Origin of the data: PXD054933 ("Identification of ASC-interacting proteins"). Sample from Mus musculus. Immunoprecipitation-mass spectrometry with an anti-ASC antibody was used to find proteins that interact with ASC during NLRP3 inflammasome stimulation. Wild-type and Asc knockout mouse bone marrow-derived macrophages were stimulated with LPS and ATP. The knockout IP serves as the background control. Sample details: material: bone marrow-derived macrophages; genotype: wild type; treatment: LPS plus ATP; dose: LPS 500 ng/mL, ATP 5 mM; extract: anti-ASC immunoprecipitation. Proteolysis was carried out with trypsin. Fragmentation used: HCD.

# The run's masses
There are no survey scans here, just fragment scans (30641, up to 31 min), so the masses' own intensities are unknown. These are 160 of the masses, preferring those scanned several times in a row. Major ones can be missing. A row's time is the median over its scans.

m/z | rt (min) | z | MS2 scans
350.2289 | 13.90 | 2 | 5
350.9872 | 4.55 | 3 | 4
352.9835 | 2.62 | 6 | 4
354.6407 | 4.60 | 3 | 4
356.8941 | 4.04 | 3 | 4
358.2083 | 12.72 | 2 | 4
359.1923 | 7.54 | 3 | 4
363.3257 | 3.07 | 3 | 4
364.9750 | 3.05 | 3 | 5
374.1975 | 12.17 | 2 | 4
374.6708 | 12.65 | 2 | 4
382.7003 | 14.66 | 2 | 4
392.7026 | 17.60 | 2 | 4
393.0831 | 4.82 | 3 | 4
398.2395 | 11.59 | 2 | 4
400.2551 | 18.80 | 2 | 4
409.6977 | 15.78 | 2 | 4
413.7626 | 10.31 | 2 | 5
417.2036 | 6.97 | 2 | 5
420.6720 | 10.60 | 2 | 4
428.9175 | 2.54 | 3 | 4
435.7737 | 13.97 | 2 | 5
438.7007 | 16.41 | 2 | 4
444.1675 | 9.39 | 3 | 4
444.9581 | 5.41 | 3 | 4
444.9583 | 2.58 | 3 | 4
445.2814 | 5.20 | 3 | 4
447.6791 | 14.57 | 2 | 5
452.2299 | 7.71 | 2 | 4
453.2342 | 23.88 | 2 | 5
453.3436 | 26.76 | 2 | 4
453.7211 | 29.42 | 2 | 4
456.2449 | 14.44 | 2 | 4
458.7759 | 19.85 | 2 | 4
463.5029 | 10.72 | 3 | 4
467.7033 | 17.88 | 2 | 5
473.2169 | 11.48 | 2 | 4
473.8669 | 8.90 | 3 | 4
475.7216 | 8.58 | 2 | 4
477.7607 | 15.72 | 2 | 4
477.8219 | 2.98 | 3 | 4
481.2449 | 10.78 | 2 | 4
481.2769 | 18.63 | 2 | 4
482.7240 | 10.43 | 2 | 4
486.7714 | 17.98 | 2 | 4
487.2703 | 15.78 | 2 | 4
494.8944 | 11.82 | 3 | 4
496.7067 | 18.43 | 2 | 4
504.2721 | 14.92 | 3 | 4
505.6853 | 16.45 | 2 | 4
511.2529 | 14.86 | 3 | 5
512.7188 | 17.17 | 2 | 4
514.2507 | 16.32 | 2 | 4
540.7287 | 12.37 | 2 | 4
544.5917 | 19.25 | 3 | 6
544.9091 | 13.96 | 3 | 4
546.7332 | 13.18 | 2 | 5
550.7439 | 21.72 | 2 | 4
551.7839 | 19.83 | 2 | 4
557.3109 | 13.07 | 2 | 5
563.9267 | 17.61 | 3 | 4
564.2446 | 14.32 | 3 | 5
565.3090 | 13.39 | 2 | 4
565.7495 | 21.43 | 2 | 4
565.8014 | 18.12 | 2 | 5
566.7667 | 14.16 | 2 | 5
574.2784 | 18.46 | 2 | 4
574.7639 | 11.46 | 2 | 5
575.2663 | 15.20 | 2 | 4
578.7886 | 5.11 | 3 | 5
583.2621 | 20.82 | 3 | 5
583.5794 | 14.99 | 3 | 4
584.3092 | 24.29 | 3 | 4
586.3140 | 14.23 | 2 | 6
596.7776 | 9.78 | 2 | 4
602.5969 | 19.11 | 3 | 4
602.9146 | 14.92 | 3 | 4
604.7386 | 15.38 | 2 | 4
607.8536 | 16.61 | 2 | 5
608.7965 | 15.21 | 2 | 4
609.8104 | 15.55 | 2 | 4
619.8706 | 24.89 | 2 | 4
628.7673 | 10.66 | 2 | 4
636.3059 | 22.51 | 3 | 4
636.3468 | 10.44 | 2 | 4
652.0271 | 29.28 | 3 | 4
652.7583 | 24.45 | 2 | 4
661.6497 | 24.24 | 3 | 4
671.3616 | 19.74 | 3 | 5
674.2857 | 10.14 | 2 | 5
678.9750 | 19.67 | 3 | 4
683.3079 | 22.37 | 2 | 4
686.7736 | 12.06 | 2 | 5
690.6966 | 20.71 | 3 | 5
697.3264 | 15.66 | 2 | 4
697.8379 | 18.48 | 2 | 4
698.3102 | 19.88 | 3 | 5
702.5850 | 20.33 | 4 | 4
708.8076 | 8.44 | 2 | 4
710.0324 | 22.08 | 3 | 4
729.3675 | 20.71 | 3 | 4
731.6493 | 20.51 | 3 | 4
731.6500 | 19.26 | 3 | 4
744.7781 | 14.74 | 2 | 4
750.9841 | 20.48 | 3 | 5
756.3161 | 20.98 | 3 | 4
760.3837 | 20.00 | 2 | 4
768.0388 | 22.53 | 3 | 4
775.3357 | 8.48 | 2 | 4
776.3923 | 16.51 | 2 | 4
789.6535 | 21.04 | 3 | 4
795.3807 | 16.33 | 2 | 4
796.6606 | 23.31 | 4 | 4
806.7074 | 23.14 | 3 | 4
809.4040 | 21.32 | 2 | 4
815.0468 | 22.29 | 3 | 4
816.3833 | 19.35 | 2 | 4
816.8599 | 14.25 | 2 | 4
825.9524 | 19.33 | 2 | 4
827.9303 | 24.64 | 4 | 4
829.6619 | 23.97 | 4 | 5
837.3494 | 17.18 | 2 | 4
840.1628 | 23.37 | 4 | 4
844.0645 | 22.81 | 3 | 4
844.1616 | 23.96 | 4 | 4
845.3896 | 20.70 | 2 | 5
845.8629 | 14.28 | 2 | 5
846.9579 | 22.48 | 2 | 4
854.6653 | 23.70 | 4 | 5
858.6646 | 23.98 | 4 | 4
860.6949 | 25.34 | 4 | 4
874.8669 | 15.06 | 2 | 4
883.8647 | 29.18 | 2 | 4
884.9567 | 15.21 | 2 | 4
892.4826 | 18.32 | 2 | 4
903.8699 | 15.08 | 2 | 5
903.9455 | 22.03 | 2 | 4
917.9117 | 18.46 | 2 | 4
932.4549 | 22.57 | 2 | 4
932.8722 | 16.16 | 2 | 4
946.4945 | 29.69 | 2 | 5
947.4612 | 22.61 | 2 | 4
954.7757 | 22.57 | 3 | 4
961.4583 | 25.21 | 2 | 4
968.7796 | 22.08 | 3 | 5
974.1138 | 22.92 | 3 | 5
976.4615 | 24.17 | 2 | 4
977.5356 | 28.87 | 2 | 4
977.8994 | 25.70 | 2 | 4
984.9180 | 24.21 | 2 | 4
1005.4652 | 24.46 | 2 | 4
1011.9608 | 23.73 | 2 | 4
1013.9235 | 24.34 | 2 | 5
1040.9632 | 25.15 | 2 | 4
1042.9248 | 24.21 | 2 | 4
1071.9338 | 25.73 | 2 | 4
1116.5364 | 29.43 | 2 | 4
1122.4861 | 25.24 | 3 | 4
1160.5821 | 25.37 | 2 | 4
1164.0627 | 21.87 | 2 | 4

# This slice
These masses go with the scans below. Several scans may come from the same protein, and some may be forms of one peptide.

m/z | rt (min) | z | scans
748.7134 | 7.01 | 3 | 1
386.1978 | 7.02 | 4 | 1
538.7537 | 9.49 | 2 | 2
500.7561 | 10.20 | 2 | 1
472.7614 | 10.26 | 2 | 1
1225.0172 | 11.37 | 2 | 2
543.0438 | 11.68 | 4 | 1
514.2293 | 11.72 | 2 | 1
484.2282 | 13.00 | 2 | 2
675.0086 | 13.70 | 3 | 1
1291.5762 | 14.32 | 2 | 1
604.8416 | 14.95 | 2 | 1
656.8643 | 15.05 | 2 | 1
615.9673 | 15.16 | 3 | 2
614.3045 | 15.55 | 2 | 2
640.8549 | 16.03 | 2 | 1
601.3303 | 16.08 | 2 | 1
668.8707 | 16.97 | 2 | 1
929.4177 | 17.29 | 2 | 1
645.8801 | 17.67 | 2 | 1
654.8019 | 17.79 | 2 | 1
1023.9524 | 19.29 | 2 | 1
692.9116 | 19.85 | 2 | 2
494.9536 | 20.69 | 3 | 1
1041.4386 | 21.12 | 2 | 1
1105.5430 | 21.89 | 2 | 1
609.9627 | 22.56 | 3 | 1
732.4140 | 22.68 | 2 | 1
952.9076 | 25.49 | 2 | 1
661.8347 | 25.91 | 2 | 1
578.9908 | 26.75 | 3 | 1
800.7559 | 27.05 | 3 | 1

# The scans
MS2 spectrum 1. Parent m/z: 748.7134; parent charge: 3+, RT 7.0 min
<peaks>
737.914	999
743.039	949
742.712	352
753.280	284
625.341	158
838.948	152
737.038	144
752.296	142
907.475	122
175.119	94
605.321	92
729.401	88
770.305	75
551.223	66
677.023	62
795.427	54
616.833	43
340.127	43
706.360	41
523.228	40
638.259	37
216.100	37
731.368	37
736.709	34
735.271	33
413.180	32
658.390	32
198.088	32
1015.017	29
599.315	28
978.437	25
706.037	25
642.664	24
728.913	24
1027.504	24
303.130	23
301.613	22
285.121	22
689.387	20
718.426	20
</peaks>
Leading candidate: QSSQHSDPKPHSNRPSTVVR
Estimated confidence: 99%
Ions assigned:
175.12	y1
198.09	b2-H2O
216.10	b2
285.12	b3-H2O
303.13	b3
340.13	HSD internal
413.18	b4-H2O
551.22	b5-NH3
616.83	y11-NH3++
625.34	y11++
638.26	b6-NH3
658.39	y6
689.39	y12++
728.91	y13-H2O++
729.40	y13-NH3++
737.91	y13++
742.71	parent-H2O+++
743.04	parent-NH3+++
752.30	b7-H2O
753.28	b7-NH3
770.31	b7
795.43	y14++
838.95	y15++
907.48	y16++
1015.02	y18++

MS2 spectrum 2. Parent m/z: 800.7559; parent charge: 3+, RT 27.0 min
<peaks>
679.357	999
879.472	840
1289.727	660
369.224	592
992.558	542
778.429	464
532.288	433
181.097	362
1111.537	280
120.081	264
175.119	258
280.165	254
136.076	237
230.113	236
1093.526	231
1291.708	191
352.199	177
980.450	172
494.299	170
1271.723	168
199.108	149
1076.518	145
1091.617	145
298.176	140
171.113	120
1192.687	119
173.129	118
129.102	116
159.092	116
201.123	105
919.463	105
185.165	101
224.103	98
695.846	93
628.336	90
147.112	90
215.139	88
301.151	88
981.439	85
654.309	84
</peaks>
Leading candidate: TQAGPNTSGPSLPTVLTVFYPPR
Estimated confidence: 99%
Ions assigned:
120.08	immonium F
136.08	immonium Y
171.11	PT-CO internal
173.13	SL-CO internal
175.12	y1
181.10	PT-H2O internal
199.11	PT internal
201.12	SL internal
215.14	LT internal
230.11	b2
280.17	PSL-H2O internal
298.18	PSL internal
301.15	b3
352.20	y3-NH3
369.22	y3
532.29	y4
679.36	y5
778.43	y6
879.47	y7
980.45	b11-H2O
992.56	y8
1091.62	y9
1093.53	b12-H2O
1111.54	b12
1271.72	y11-H2O
1289.73	y11

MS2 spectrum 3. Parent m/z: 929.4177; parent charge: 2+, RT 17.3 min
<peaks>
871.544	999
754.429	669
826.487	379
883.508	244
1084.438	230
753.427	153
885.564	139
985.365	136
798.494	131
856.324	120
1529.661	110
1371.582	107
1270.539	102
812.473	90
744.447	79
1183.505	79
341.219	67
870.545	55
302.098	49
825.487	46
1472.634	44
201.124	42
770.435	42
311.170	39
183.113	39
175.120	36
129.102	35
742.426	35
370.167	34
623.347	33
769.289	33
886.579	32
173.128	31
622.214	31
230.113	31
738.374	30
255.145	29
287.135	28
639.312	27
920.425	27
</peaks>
Leading candidate: VTQGTTSVVQ[+0.9840]SFNRGDC[+58.0055]
Estimated confidence: 90%
Ions assigned:
173.13	a2
183.11	b2-H2O
201.12	b2
287.14	TQG internal
311.17	b3-H2O
769.29	y6
856.32	y7
985.37	y8
1084.44	y9
1183.51	y10
1270.54	y11
1371.58	y12
1472.63	y13
1529.66	y14

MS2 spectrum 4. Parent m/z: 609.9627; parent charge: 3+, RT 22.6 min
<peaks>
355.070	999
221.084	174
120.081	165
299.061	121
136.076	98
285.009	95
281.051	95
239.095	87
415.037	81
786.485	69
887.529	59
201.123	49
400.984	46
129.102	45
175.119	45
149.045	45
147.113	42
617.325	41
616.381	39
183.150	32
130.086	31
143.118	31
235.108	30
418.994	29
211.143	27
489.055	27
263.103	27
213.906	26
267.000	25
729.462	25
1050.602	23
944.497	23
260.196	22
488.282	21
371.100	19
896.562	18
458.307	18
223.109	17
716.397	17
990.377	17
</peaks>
Leading candidate: FDGTGYDKDLVEALER
Estimated confidence: 90%
Ions assigned:
120.08	immonium F
136.08	immonium Y
175.12	y1
235.11	a2
263.10	b2
488.28	y4
617.33	y5
716.40	y6
944.50	y8
Likely co-fragmented peptide: GIYTGLSAGLLR, charge 2, m/z 610.85; its peaks: y4 458.31, y6 616.38, y7 729.46, y8 786.49, y9 887.53

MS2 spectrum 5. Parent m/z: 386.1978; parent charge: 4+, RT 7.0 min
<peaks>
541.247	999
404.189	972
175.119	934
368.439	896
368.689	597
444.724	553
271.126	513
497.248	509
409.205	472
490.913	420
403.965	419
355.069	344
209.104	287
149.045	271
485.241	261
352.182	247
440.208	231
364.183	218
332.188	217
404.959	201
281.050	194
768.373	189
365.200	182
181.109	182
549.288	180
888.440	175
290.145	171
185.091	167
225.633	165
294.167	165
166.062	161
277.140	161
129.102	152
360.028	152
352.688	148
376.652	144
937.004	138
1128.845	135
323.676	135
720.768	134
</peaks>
Leading candidate: AHRPSPQNLHNDR
Estimated confidence: 99%
Ions assigned:
175.12	y1
181.11	a2
185.09	PS internal
209.10	b2
271.13	y4++
290.15	y2
294.17	HR internal
323.68	b6++
365.20	b3
368.44	y12++++
368.69	y12++++ isotope
404.19	y3
440.21	y7-NH3++
444.72	b8++
490.91	y12+++
497.25	y8++
541.25	y4
549.29	b5
768.37	y6
888.44	b8

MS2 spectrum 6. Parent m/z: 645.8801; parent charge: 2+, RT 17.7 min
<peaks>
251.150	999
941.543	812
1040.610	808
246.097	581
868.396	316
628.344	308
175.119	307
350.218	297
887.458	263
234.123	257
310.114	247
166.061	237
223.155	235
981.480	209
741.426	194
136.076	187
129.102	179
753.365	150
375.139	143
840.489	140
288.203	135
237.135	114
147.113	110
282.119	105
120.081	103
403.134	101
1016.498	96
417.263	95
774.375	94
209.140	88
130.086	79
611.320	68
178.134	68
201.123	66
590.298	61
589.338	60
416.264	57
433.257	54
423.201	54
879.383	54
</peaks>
Leading candidate: LHVTVLPNELR
Estimated confidence: 99%
Ions assigned:
175.12	y1
201.12	VT internal
209.14	HV-CO internal
223.16	a2
237.14	HV internal
251.15	b2
288.20	y2
350.22	b3
433.26	b4-H2O
589.34	y10++
611.32	y5-NH3
628.34	y5
741.43	y6
840.49	y7
941.54	y8
1040.61	y9

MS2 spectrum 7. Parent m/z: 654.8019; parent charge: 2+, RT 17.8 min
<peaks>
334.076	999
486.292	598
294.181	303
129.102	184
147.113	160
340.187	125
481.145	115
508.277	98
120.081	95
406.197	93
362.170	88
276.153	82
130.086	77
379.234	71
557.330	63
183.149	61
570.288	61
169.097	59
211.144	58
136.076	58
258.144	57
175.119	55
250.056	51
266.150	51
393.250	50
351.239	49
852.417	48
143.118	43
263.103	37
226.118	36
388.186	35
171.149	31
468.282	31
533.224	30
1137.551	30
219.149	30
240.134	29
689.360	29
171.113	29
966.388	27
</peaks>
Leading candidate: DKVNC[+58.0055]SFYFK
Estimated confidence: 90%
Ions assigned:
120.08	immonium F
129.10	y1-H2O
130.09	y1-NH3
136.08	immonium Y
147.11	y1
226.12	b2-H2O
294.18	y2
966.39	y7

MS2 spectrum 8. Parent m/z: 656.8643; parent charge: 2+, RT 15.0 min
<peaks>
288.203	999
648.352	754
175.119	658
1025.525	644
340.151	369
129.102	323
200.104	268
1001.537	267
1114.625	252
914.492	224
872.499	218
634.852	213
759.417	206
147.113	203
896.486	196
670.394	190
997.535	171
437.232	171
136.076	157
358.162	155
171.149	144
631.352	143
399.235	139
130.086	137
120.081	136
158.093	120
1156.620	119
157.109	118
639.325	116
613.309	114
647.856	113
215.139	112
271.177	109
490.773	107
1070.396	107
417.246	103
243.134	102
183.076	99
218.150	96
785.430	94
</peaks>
Leading candidate: RIEGLTPEEIR
Estimated confidence: 99%
Ions assigned:
157.11	y1-H2O
158.09	y1-NH3
175.12	y1
215.14	LT internal
243.13	IE internal
271.18	y2-NH3
288.20	y2
399.24	b3
417.25	y3
647.86	parent-H2O++
648.35	parent-NH3++
670.39	b6
896.49	b8
914.49	y8
997.54	a9
1025.53	b9
1156.62	y10

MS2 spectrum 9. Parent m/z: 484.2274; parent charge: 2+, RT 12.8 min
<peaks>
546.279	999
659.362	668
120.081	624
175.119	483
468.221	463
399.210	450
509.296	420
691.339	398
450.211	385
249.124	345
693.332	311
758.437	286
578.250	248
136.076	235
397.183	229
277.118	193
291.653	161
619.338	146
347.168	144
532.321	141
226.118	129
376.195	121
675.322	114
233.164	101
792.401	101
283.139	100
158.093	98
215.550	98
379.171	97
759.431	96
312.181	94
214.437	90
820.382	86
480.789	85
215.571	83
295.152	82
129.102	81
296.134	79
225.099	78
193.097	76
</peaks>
Leading candidate: FEISDSNR
Estimated confidence: 99%
Ions assigned:
120.08	immonium F
158.09	y1-NH3
175.12	y1
249.12	a2
277.12	b2
376.20	y3
578.25	y5
691.34	y6
820.38	y7
Likely co-fragmented peptide: ASHTAPQVLFSHR, charge 3, m/z 484.26; its peaks: b3 296.13, y2 312.18, b4 397.18, y3 399.21, b5 468.22, y4 546.28, y5 659.36, b7 693.33, y6 758.44, b8 792.40

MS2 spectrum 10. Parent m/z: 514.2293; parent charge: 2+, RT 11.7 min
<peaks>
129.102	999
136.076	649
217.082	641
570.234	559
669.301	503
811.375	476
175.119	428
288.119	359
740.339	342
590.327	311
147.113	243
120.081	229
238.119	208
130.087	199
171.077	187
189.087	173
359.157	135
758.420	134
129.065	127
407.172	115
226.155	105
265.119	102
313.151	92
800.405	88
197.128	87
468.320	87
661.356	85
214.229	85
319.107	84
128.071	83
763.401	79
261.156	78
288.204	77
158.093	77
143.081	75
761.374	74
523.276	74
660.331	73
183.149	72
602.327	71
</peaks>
Leading candidate: TDAAVYAC[+58.0055]R
Estimated confidence: 90%
Ions assigned:
136.08	immonium Y
143.08	AA internal
158.09	y1-NH3
175.12	y1
189.09	a2
217.08	b2
288.12	b3
319.11	y2-NH3
359.16	b4
407.17	y3
570.23	y4
669.30	y5
740.34	y6
811.38	y7

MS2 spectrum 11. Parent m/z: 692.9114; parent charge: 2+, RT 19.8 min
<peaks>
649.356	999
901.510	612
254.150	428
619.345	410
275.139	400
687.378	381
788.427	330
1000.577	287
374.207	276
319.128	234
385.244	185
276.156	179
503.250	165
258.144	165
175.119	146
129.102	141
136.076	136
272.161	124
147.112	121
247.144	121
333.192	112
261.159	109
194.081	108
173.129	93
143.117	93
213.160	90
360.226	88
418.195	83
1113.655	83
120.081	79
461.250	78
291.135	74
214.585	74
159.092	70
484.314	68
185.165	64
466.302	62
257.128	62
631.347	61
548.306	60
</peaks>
Leading candidate: ATVLVITPSNTLR
Estimated confidence: 99%
Ions assigned:
175.12	y1
254.15	b3-H2O
272.16	b3
385.24	b4
466.30	b5-H2O
484.31	b5
687.38	y6
788.43	y7
901.51	y8
1000.58	y9
1113.66	y10

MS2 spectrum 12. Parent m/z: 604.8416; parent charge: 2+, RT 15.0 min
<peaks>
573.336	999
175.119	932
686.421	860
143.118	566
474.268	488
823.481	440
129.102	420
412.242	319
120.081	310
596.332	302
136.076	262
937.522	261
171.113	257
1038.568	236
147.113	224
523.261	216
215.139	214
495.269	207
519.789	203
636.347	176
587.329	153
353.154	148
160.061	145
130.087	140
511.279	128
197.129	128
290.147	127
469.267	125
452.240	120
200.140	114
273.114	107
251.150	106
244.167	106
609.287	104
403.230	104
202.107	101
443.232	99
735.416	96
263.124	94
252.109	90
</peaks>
Leading candidate: GITNHLVAIDR
Estimated confidence: 99%
Ions assigned:
143.12	a2
171.11	b2
175.12	y1
197.13	IT-H2O internal
215.14	IT internal
244.17	a3
251.15	HL internal
252.11	NH internal
290.15	y2
353.15	TNH internal
403.23	y3
412.24	y7++
469.27	y8++
474.27	y4
495.27	a5
511.28	y9-NH3++
519.79	y9++
523.26	b5
573.34	y5
596.33	parent-NH3++
636.35	b6
686.42	y6
735.42	b7
823.48	y7
937.52	y8
1038.57	y9

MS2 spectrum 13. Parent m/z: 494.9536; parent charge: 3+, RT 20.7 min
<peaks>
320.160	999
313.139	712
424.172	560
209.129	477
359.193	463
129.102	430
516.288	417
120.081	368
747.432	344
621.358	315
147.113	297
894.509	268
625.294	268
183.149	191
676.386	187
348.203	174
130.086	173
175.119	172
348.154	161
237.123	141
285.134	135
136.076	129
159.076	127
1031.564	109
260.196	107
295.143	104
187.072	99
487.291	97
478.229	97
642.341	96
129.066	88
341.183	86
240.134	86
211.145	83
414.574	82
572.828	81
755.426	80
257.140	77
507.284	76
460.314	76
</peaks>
Leading candidate: AGLPLHFFIKPDK
Estimated confidence: 99%
Ions assigned:
120.08	immonium F
129.07	b2
129.10	y1-H2O
130.09	y1-NH3
147.11	y1
341.18	y3-H2O
348.20	PLH internal
359.19	y3
414.57	y10+++
487.29	y4
507.28	y8-H2O++
516.29	y8++
572.83	y9++
621.36	y10++
642.34	PLHFF internal
747.43	y6
755.43	PLHFFI internal
894.51	y7
1031.56	y8

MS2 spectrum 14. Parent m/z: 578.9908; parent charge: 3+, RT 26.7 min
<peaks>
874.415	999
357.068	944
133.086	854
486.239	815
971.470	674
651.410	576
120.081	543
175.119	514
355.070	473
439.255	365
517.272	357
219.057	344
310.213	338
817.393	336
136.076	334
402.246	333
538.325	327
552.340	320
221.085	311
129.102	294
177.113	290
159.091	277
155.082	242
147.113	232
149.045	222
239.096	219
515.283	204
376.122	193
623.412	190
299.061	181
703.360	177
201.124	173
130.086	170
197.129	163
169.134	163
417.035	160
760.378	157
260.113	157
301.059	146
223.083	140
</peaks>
Leading candidate: LPVLEVLPGGGWDNLR
Estimated confidence: 99%
Ions assigned:
155.08	PG internal
159.09	immonium W
169.13	PV-CO internal
175.12	y1
197.13	PV internal
310.21	b3
402.25	y3
439.26	PVLE internal
486.24	y9++
517.27	y4
538.33	PVLEV internal
552.34	b5
623.41	a6
651.41	b6
703.36	y5
760.38	y6
817.39	y7
874.42	y8
971.47	y9

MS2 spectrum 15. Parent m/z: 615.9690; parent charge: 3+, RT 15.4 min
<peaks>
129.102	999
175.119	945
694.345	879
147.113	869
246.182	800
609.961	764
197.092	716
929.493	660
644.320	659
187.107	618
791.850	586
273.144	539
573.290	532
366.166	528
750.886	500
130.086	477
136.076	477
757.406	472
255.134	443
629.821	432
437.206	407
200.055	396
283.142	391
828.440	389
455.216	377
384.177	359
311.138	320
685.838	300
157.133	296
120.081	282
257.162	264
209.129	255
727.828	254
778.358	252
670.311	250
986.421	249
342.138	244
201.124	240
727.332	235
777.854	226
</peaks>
Leading candidate: unidentified

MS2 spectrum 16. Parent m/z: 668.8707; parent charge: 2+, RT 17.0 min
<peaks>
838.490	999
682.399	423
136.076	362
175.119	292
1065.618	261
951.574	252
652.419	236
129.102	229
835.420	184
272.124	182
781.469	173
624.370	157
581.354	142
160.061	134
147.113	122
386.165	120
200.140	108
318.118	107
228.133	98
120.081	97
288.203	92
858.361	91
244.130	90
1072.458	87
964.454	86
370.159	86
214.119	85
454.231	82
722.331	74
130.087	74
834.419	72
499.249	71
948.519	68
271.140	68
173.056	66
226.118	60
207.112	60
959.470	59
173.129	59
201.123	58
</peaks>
Leading candidate: DGVNLGVTGHVLR
Estimated confidence: 99%
Ions assigned:
173.06	b2
173.13	VT-CO internal
175.12	y1
200.14	NL-CO internal
201.12	VT internal
214.12	VN internal
228.13	NL internal
244.13	a3
271.14	GVN internal
272.12	b3
288.20	y2
386.17	b4
499.25	b5
581.35	y5
682.40	y6
781.47	y7
838.49	y8
951.57	y9
1065.62	y10

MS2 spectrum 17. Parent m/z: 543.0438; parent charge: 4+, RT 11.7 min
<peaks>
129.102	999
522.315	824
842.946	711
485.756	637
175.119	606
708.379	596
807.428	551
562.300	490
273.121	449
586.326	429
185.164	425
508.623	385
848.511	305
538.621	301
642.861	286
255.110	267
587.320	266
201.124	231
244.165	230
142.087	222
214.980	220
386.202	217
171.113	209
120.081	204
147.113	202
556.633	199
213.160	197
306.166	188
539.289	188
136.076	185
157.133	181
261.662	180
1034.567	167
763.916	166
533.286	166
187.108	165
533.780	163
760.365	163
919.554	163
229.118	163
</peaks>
Leading candidate: GSQLVASNQLHDAPTKPHIR
Estimated confidence: 99%
Ions assigned:
171.11	VA internal
175.12	y1
185.16	LV-CO internal
213.16	LV internal
255.11	b3-H2O
261.66	y4++
273.12	b3
386.20	b4
522.32	y4
538.62	y14+++
539.29	b6-NH3
562.30	y15+++
586.33	y10++
642.86	y11++
763.92	y13++
807.43	y14++
842.95	y15++
848.51	y7
919.55	y8
1034.57	y9

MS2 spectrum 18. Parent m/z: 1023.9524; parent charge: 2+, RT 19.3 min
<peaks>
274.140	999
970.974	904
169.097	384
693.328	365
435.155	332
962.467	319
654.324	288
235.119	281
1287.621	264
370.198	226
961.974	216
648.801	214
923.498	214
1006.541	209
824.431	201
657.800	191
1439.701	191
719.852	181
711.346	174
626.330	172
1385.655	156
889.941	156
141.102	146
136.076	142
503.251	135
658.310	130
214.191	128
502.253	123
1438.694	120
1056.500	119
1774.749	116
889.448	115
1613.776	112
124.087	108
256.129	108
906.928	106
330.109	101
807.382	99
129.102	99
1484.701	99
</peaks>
Leading candidate: no peptide assigned

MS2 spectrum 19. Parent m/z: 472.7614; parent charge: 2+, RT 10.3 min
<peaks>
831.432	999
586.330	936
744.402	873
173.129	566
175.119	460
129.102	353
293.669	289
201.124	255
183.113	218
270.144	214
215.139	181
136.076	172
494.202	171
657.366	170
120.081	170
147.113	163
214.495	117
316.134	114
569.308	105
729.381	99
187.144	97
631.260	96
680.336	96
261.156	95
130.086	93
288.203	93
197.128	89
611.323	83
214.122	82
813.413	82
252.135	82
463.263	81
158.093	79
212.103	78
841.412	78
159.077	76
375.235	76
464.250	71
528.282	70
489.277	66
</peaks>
Leading candidate: ISSAPNSLR
Estimated confidence: 99%
Ions assigned:
158.09	y1-NH3
159.08	SA internal
173.13	a2
175.12	y1
183.11	b2-H2O
201.12	b2
212.10	PN internal
270.14	b3-H2O
288.20	y2
293.67	y5++
375.24	y3
464.25	parent-NH3++
489.28	y4
569.31	y5-NH3
586.33	y5
657.37	y6
744.40	y7
831.43	y8

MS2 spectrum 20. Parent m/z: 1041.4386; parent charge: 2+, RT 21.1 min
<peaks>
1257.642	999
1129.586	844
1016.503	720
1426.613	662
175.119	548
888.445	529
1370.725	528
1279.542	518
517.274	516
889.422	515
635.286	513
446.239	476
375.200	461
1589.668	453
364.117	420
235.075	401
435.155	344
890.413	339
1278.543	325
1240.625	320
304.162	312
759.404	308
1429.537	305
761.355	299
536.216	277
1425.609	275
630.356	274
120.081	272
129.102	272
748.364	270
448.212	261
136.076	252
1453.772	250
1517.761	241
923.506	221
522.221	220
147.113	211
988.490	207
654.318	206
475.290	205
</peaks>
Leading candidate: ADTGFYFC[+58.0055]EVQNAQGSER picked at isotope +2
Estimated confidence: 90%
Ions assigned:
120.08	immonium F
136.08	immonium Y
175.12	y1
304.16	y2
448.21	y4
761.36	y7
889.42	y8
988.49	y9
1278.54	y11
1279.54	y11 isotope
1425.61	y12
1426.61	y12 isotope

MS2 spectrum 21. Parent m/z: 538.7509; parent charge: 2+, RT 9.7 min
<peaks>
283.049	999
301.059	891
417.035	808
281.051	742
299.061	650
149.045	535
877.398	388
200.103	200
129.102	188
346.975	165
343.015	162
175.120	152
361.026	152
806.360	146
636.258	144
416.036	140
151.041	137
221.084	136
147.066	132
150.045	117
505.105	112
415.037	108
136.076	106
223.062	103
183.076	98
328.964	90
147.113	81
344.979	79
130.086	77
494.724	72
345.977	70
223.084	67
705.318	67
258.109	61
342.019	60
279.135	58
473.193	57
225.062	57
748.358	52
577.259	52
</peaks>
Leading candidate: AQAGLYHC[+58.0055]R
Estimated confidence: 90%
Ions assigned:
136.08	immonium Y
175.12	y1
183.08	b2-NH3
200.10	b2
473.19	y3
494.72	y8-NH3++
636.26	y4
806.36	y6
877.40	y7

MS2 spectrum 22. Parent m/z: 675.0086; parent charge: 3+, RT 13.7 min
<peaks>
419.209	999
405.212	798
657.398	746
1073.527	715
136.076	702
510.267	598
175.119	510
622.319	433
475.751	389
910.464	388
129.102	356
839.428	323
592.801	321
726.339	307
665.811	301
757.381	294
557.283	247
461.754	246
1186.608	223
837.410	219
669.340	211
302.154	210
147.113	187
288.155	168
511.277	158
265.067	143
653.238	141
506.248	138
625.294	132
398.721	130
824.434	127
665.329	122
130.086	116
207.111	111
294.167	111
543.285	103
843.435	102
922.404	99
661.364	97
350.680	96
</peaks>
Leading candidate: not identified

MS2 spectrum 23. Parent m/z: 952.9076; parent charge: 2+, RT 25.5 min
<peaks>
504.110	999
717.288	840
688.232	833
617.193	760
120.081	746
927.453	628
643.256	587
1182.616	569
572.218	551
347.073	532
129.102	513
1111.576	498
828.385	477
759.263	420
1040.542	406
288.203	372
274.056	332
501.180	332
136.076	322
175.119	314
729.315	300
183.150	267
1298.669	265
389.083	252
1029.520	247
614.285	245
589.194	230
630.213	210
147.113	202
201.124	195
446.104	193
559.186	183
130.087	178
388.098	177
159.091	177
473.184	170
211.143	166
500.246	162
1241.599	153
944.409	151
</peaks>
Leading candidate: no confident match

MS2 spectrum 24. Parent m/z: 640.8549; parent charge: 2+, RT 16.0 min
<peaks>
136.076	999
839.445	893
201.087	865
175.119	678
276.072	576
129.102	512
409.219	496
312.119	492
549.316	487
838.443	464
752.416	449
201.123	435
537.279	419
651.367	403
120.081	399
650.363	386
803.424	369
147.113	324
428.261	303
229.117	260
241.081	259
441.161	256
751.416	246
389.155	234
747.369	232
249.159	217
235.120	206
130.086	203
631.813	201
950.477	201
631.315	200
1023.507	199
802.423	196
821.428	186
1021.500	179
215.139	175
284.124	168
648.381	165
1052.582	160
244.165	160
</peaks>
Leading candidate: EVYLQVPHAPK
Estimated confidence: 99%
Ions assigned:
129.10	y1-H2O
130.09	y1-NH3
136.08	immonium Y
147.11	y1
201.12	a2
229.12	b2
244.17	y2
549.32	y5
648.38	y6
1052.58	y9

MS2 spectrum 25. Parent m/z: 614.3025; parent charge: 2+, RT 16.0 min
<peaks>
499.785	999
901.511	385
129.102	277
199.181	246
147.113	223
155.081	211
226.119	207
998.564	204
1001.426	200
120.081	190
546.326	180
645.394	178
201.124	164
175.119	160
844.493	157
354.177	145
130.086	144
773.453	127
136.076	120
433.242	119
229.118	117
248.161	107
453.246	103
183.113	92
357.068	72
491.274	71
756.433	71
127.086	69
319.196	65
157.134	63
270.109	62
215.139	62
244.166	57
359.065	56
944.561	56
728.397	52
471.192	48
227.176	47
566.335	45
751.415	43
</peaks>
Leading candidate: IISDNLTYC[+58.0055]K
Estimated confidence: 90%
Ions assigned:
129.10	y1-H2O
130.09	y1-NH3
136.08	immonium Y
147.11	y1
199.18	a2
227.18	b2
471.19	y3
1001.43	y8
Likely co-fragmented peptide: IDPGAQVLNATK, charge 2, m/z 613.84; its peaks: b2 229.12, y2 248.16, y3 319.20, y4 433.24, y5 546.33, y6 645.39, y7 773.45, y8 844.49, y9 901.51, y10 998.56

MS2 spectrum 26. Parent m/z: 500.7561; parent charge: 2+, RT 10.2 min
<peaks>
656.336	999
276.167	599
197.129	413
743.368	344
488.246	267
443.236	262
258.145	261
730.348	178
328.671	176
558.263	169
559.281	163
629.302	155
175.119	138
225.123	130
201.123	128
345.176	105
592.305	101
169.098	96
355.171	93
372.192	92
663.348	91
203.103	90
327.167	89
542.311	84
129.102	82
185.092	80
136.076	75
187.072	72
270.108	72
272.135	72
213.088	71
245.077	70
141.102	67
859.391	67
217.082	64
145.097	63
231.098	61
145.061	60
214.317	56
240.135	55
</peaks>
Leading candidate: SGLSPAPDTR
Estimated confidence: 99%
Ions assigned:
141.10	PA-CO internal
145.06	b2
169.10	PA internal
175.12	y1
185.09	SP internal
201.12	LS internal
213.09	PD internal
217.08	DT internal
240.14	b3-H2O
258.15	b3
276.17	y2
327.17	b4-H2O
328.67	y6++
345.18	b4
372.19	y7++
488.25	y4
559.28	y5
592.31	b7-H2O
656.34	y6
743.37	y7

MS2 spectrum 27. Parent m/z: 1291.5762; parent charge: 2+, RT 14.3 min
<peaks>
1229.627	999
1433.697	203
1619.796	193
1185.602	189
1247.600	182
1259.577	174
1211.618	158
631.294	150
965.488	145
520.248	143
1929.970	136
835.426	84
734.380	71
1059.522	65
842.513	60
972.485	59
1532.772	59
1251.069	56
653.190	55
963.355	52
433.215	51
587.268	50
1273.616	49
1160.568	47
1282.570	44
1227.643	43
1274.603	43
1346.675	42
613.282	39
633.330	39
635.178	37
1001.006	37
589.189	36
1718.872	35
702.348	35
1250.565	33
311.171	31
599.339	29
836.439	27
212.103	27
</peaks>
Leading candidate: M[+15.9949]SGEC[+58.0055]APNVSVSVSTSHTTISGGGSR
Estimated confidence: 90%
Ions assigned:
212.10	PN internal
311.17	PNV internal
433.22	y5
520.25	y6
589.19	b6-CH4SO
633.33	y7
635.18	b6-H2O
653.19	b6
734.38	y8
835.43	y9
963.36	b9
965.49	y20++
972.49	y10
1001.01	y21++
1059.52	y11
1160.57	y12
1247.60	y13
1259.58	parent-CH4SO++
1282.57	parent-H2O++
1346.68	y14
1433.70	y15
1532.77	y16
1619.80	y17
1718.87	y18
1929.97	y20

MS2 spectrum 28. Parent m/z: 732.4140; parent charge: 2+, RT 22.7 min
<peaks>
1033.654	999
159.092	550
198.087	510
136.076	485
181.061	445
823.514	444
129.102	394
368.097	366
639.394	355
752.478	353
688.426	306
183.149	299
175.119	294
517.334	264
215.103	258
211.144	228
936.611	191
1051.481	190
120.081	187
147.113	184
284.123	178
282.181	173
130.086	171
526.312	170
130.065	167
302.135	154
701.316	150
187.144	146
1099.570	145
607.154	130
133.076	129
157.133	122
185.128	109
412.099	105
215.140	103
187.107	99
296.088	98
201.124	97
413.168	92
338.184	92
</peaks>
Leading candidate: VDSEPLAILTLHR
Estimated confidence: 99%
Ions assigned:
175.12	y1
187.11	a2
215.10	b2
282.18	PLA internal
284.12	b3-H2O
302.14	b3
413.17	b4-H2O
517.33	y9++
526.31	y4
639.39	y5
752.48	y6
823.51	y7
936.61	y8
1033.65	y9

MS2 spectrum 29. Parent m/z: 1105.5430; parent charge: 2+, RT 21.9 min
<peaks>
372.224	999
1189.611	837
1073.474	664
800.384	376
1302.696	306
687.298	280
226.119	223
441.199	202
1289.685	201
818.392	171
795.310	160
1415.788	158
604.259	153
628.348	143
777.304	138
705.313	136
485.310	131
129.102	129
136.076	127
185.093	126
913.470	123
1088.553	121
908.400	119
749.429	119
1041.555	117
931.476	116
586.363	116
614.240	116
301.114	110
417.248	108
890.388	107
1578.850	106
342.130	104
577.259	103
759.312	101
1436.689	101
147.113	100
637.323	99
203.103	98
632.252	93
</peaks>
Leading candidate: TTEDGQYIIPDEVYTIPQK
Estimated confidence: 99%
Ions assigned:
129.10	y1-H2O
136.08	immonium Y
147.11	y1
185.09	b2-H2O
203.10	b2
226.12	PQ internal
301.11	DGQ internal
342.13	PDE internal
372.22	y3
441.20	PDEV internal
485.31	y4
586.36	y5
604.26	a6
614.24	b6-H2O
632.25	b6
705.31	PDEVYT internal
749.43	y6
777.30	b7-H2O
795.31	b7
890.39	b8-H2O
908.40	b8
931.48	y16-NH3++
1189.61	y10
1302.70	y11
1415.79	y12
1578.85	y13

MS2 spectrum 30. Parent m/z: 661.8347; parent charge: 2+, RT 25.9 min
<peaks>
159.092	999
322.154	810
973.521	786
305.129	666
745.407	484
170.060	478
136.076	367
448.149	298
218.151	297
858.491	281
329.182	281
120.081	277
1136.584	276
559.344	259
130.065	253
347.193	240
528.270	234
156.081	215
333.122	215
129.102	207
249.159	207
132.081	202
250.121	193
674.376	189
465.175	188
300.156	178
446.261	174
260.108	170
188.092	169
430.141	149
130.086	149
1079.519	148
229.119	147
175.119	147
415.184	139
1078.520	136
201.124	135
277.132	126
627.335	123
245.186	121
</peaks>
Leading candidate: WYDIADLVEAK
Estimated confidence: 99%
Ions assigned:
129.10	y1-H2O
130.09	y1-NH3
136.08	immonium Y
159.09	immonium W
201.12	y2-NH3
218.15	y2
229.12	DI internal
300.16	DIA internal
322.15	a2
329.18	y3-H2O
347.19	y3
415.18	DIAD internal
446.26	y4
465.18	b3
559.34	y5
674.38	y6
745.41	y7
858.49	y8
973.52	y9
1136.58	y10

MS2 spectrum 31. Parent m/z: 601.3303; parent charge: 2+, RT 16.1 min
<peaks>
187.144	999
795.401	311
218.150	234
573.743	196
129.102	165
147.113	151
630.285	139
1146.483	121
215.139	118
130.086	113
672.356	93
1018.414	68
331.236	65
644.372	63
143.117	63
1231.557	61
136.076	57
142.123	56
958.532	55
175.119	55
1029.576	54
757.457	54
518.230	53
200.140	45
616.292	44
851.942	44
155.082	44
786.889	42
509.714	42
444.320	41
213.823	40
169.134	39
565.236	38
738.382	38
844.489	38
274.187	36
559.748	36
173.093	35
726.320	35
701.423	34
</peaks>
Leading candidate: ATANSLQLEVR
Estimated confidence: 90%
Ions assigned:
155.08	b2-H2O
173.09	b2
175.12	y1
274.19	y2
644.37	y5
757.46	y6
844.49	y7
958.53	y8
1029.58	y9

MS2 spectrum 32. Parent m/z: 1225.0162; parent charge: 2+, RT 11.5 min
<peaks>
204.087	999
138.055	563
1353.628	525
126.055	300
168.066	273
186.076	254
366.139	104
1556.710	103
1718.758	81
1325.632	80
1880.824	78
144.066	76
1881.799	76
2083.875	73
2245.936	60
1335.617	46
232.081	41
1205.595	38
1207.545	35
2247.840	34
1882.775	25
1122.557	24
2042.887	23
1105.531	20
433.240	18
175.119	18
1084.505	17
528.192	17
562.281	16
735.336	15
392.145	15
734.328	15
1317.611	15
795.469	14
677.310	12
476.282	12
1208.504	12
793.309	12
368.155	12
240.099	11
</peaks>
Leading candidate: unassigned

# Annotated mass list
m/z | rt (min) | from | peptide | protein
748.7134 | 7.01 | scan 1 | QSSQHSDPKPHSNRPSTVVR | Katna1
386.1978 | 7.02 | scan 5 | AHRPSPQNLHNDR | Katna1
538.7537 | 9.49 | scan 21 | AQAGLYHC[+58.0055]R | Siglec1
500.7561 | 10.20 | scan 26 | SGLSPAPDTR | Siglec1
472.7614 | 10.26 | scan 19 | ISSAPNSLR | Siglec1
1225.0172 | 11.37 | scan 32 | unassigned | -
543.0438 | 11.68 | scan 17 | GSQLVASNQLHDAPTKPHIR | Siglec1
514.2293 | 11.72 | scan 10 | TDAAVYAC[+58.0055]R | Siglec1
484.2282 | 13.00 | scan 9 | FEISDSNR | Siglec1
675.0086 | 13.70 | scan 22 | unassigned | -
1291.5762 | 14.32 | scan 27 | M[+15.9949]SGEC[+58.0055]APNVSVSVSTSHTTISGGGSR | KRT1 of Homo sapiens (or a close relative), a contaminant
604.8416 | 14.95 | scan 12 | GITNHLVAIDR | Mpeg1
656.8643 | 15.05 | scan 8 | RIEGLTPEEIR | Katna1
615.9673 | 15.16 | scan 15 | unassigned | -
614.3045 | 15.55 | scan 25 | IISDNLTYC[+58.0055]K | Nop58
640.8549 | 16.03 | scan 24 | EVYLQVPHAPK | Siglec1
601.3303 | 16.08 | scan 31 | ATANSLQLEVR | Siglec1
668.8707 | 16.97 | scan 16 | DGVNLGVTGHVLR | Siglec1
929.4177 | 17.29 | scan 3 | VTQGTTSVVQ[+0.9840]SFNRGDC[+58.0055] | -
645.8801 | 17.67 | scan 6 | LHVTVLPNELR | Siglec1
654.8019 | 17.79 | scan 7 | DKVNC[+58.0055]SFYFK | U2af1 (or a close relative)
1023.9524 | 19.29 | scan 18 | unassigned | -
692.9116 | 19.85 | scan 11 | ATVLVITPSNTLR | Siglec1
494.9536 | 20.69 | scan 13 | AGLPLHFFIKPDK | Mpeg1
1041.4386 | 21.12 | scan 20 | ADTGFYFC[+58.0055]EVQNAQGSER picked at isotope +2 | Siglec1
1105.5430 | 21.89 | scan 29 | TTEDGQYIIPDEVYTIPQK | Mpeg1
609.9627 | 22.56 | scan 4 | FDGTGYDKDLVEALER | Katna1
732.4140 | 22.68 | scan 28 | VDSEPLAILTLHR | Siglec1
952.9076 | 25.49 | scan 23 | unassigned | -
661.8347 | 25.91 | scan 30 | WYDIADLVEAK | Katna1
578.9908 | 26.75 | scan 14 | LPVLEVLPGGGWDNLR | Mpeg1
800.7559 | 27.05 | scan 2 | TQAGPNTSGPSLPTVLTVFYPPR | Siglec1

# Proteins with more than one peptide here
- Scans 1, 4, 5, 8 and 30: 5 peptides of Katanin p60 ATPase-containing subunit A1 (Katna1, Q9WV86). These scans cover residues 116-148, 182-197, 208-218 and 436-446 of its 491 residues.
- Scans 2, 6, 9, 10, 11, 16, 17, 19, 20, 21, 24, 26, 28 and 31: 14 peptides of Sialoadhesin (Siglec1, Q62230). These scans cover residues 117-124, 230-240, 280-292, 384-401, 468-476, 534-543, 578-600, 704-716, 763-771, 850-860, 1037-1047, 1502-1510 and 1554-1586 of its 1695 residues.
- Scans 12, 13, 14 and 29: 4 peptides of Macrophage-expressed gene 1 protein (Mpeg1, A1L314). These scans cover residues 40-55, 72-90 and 295-318 of its 713 residues.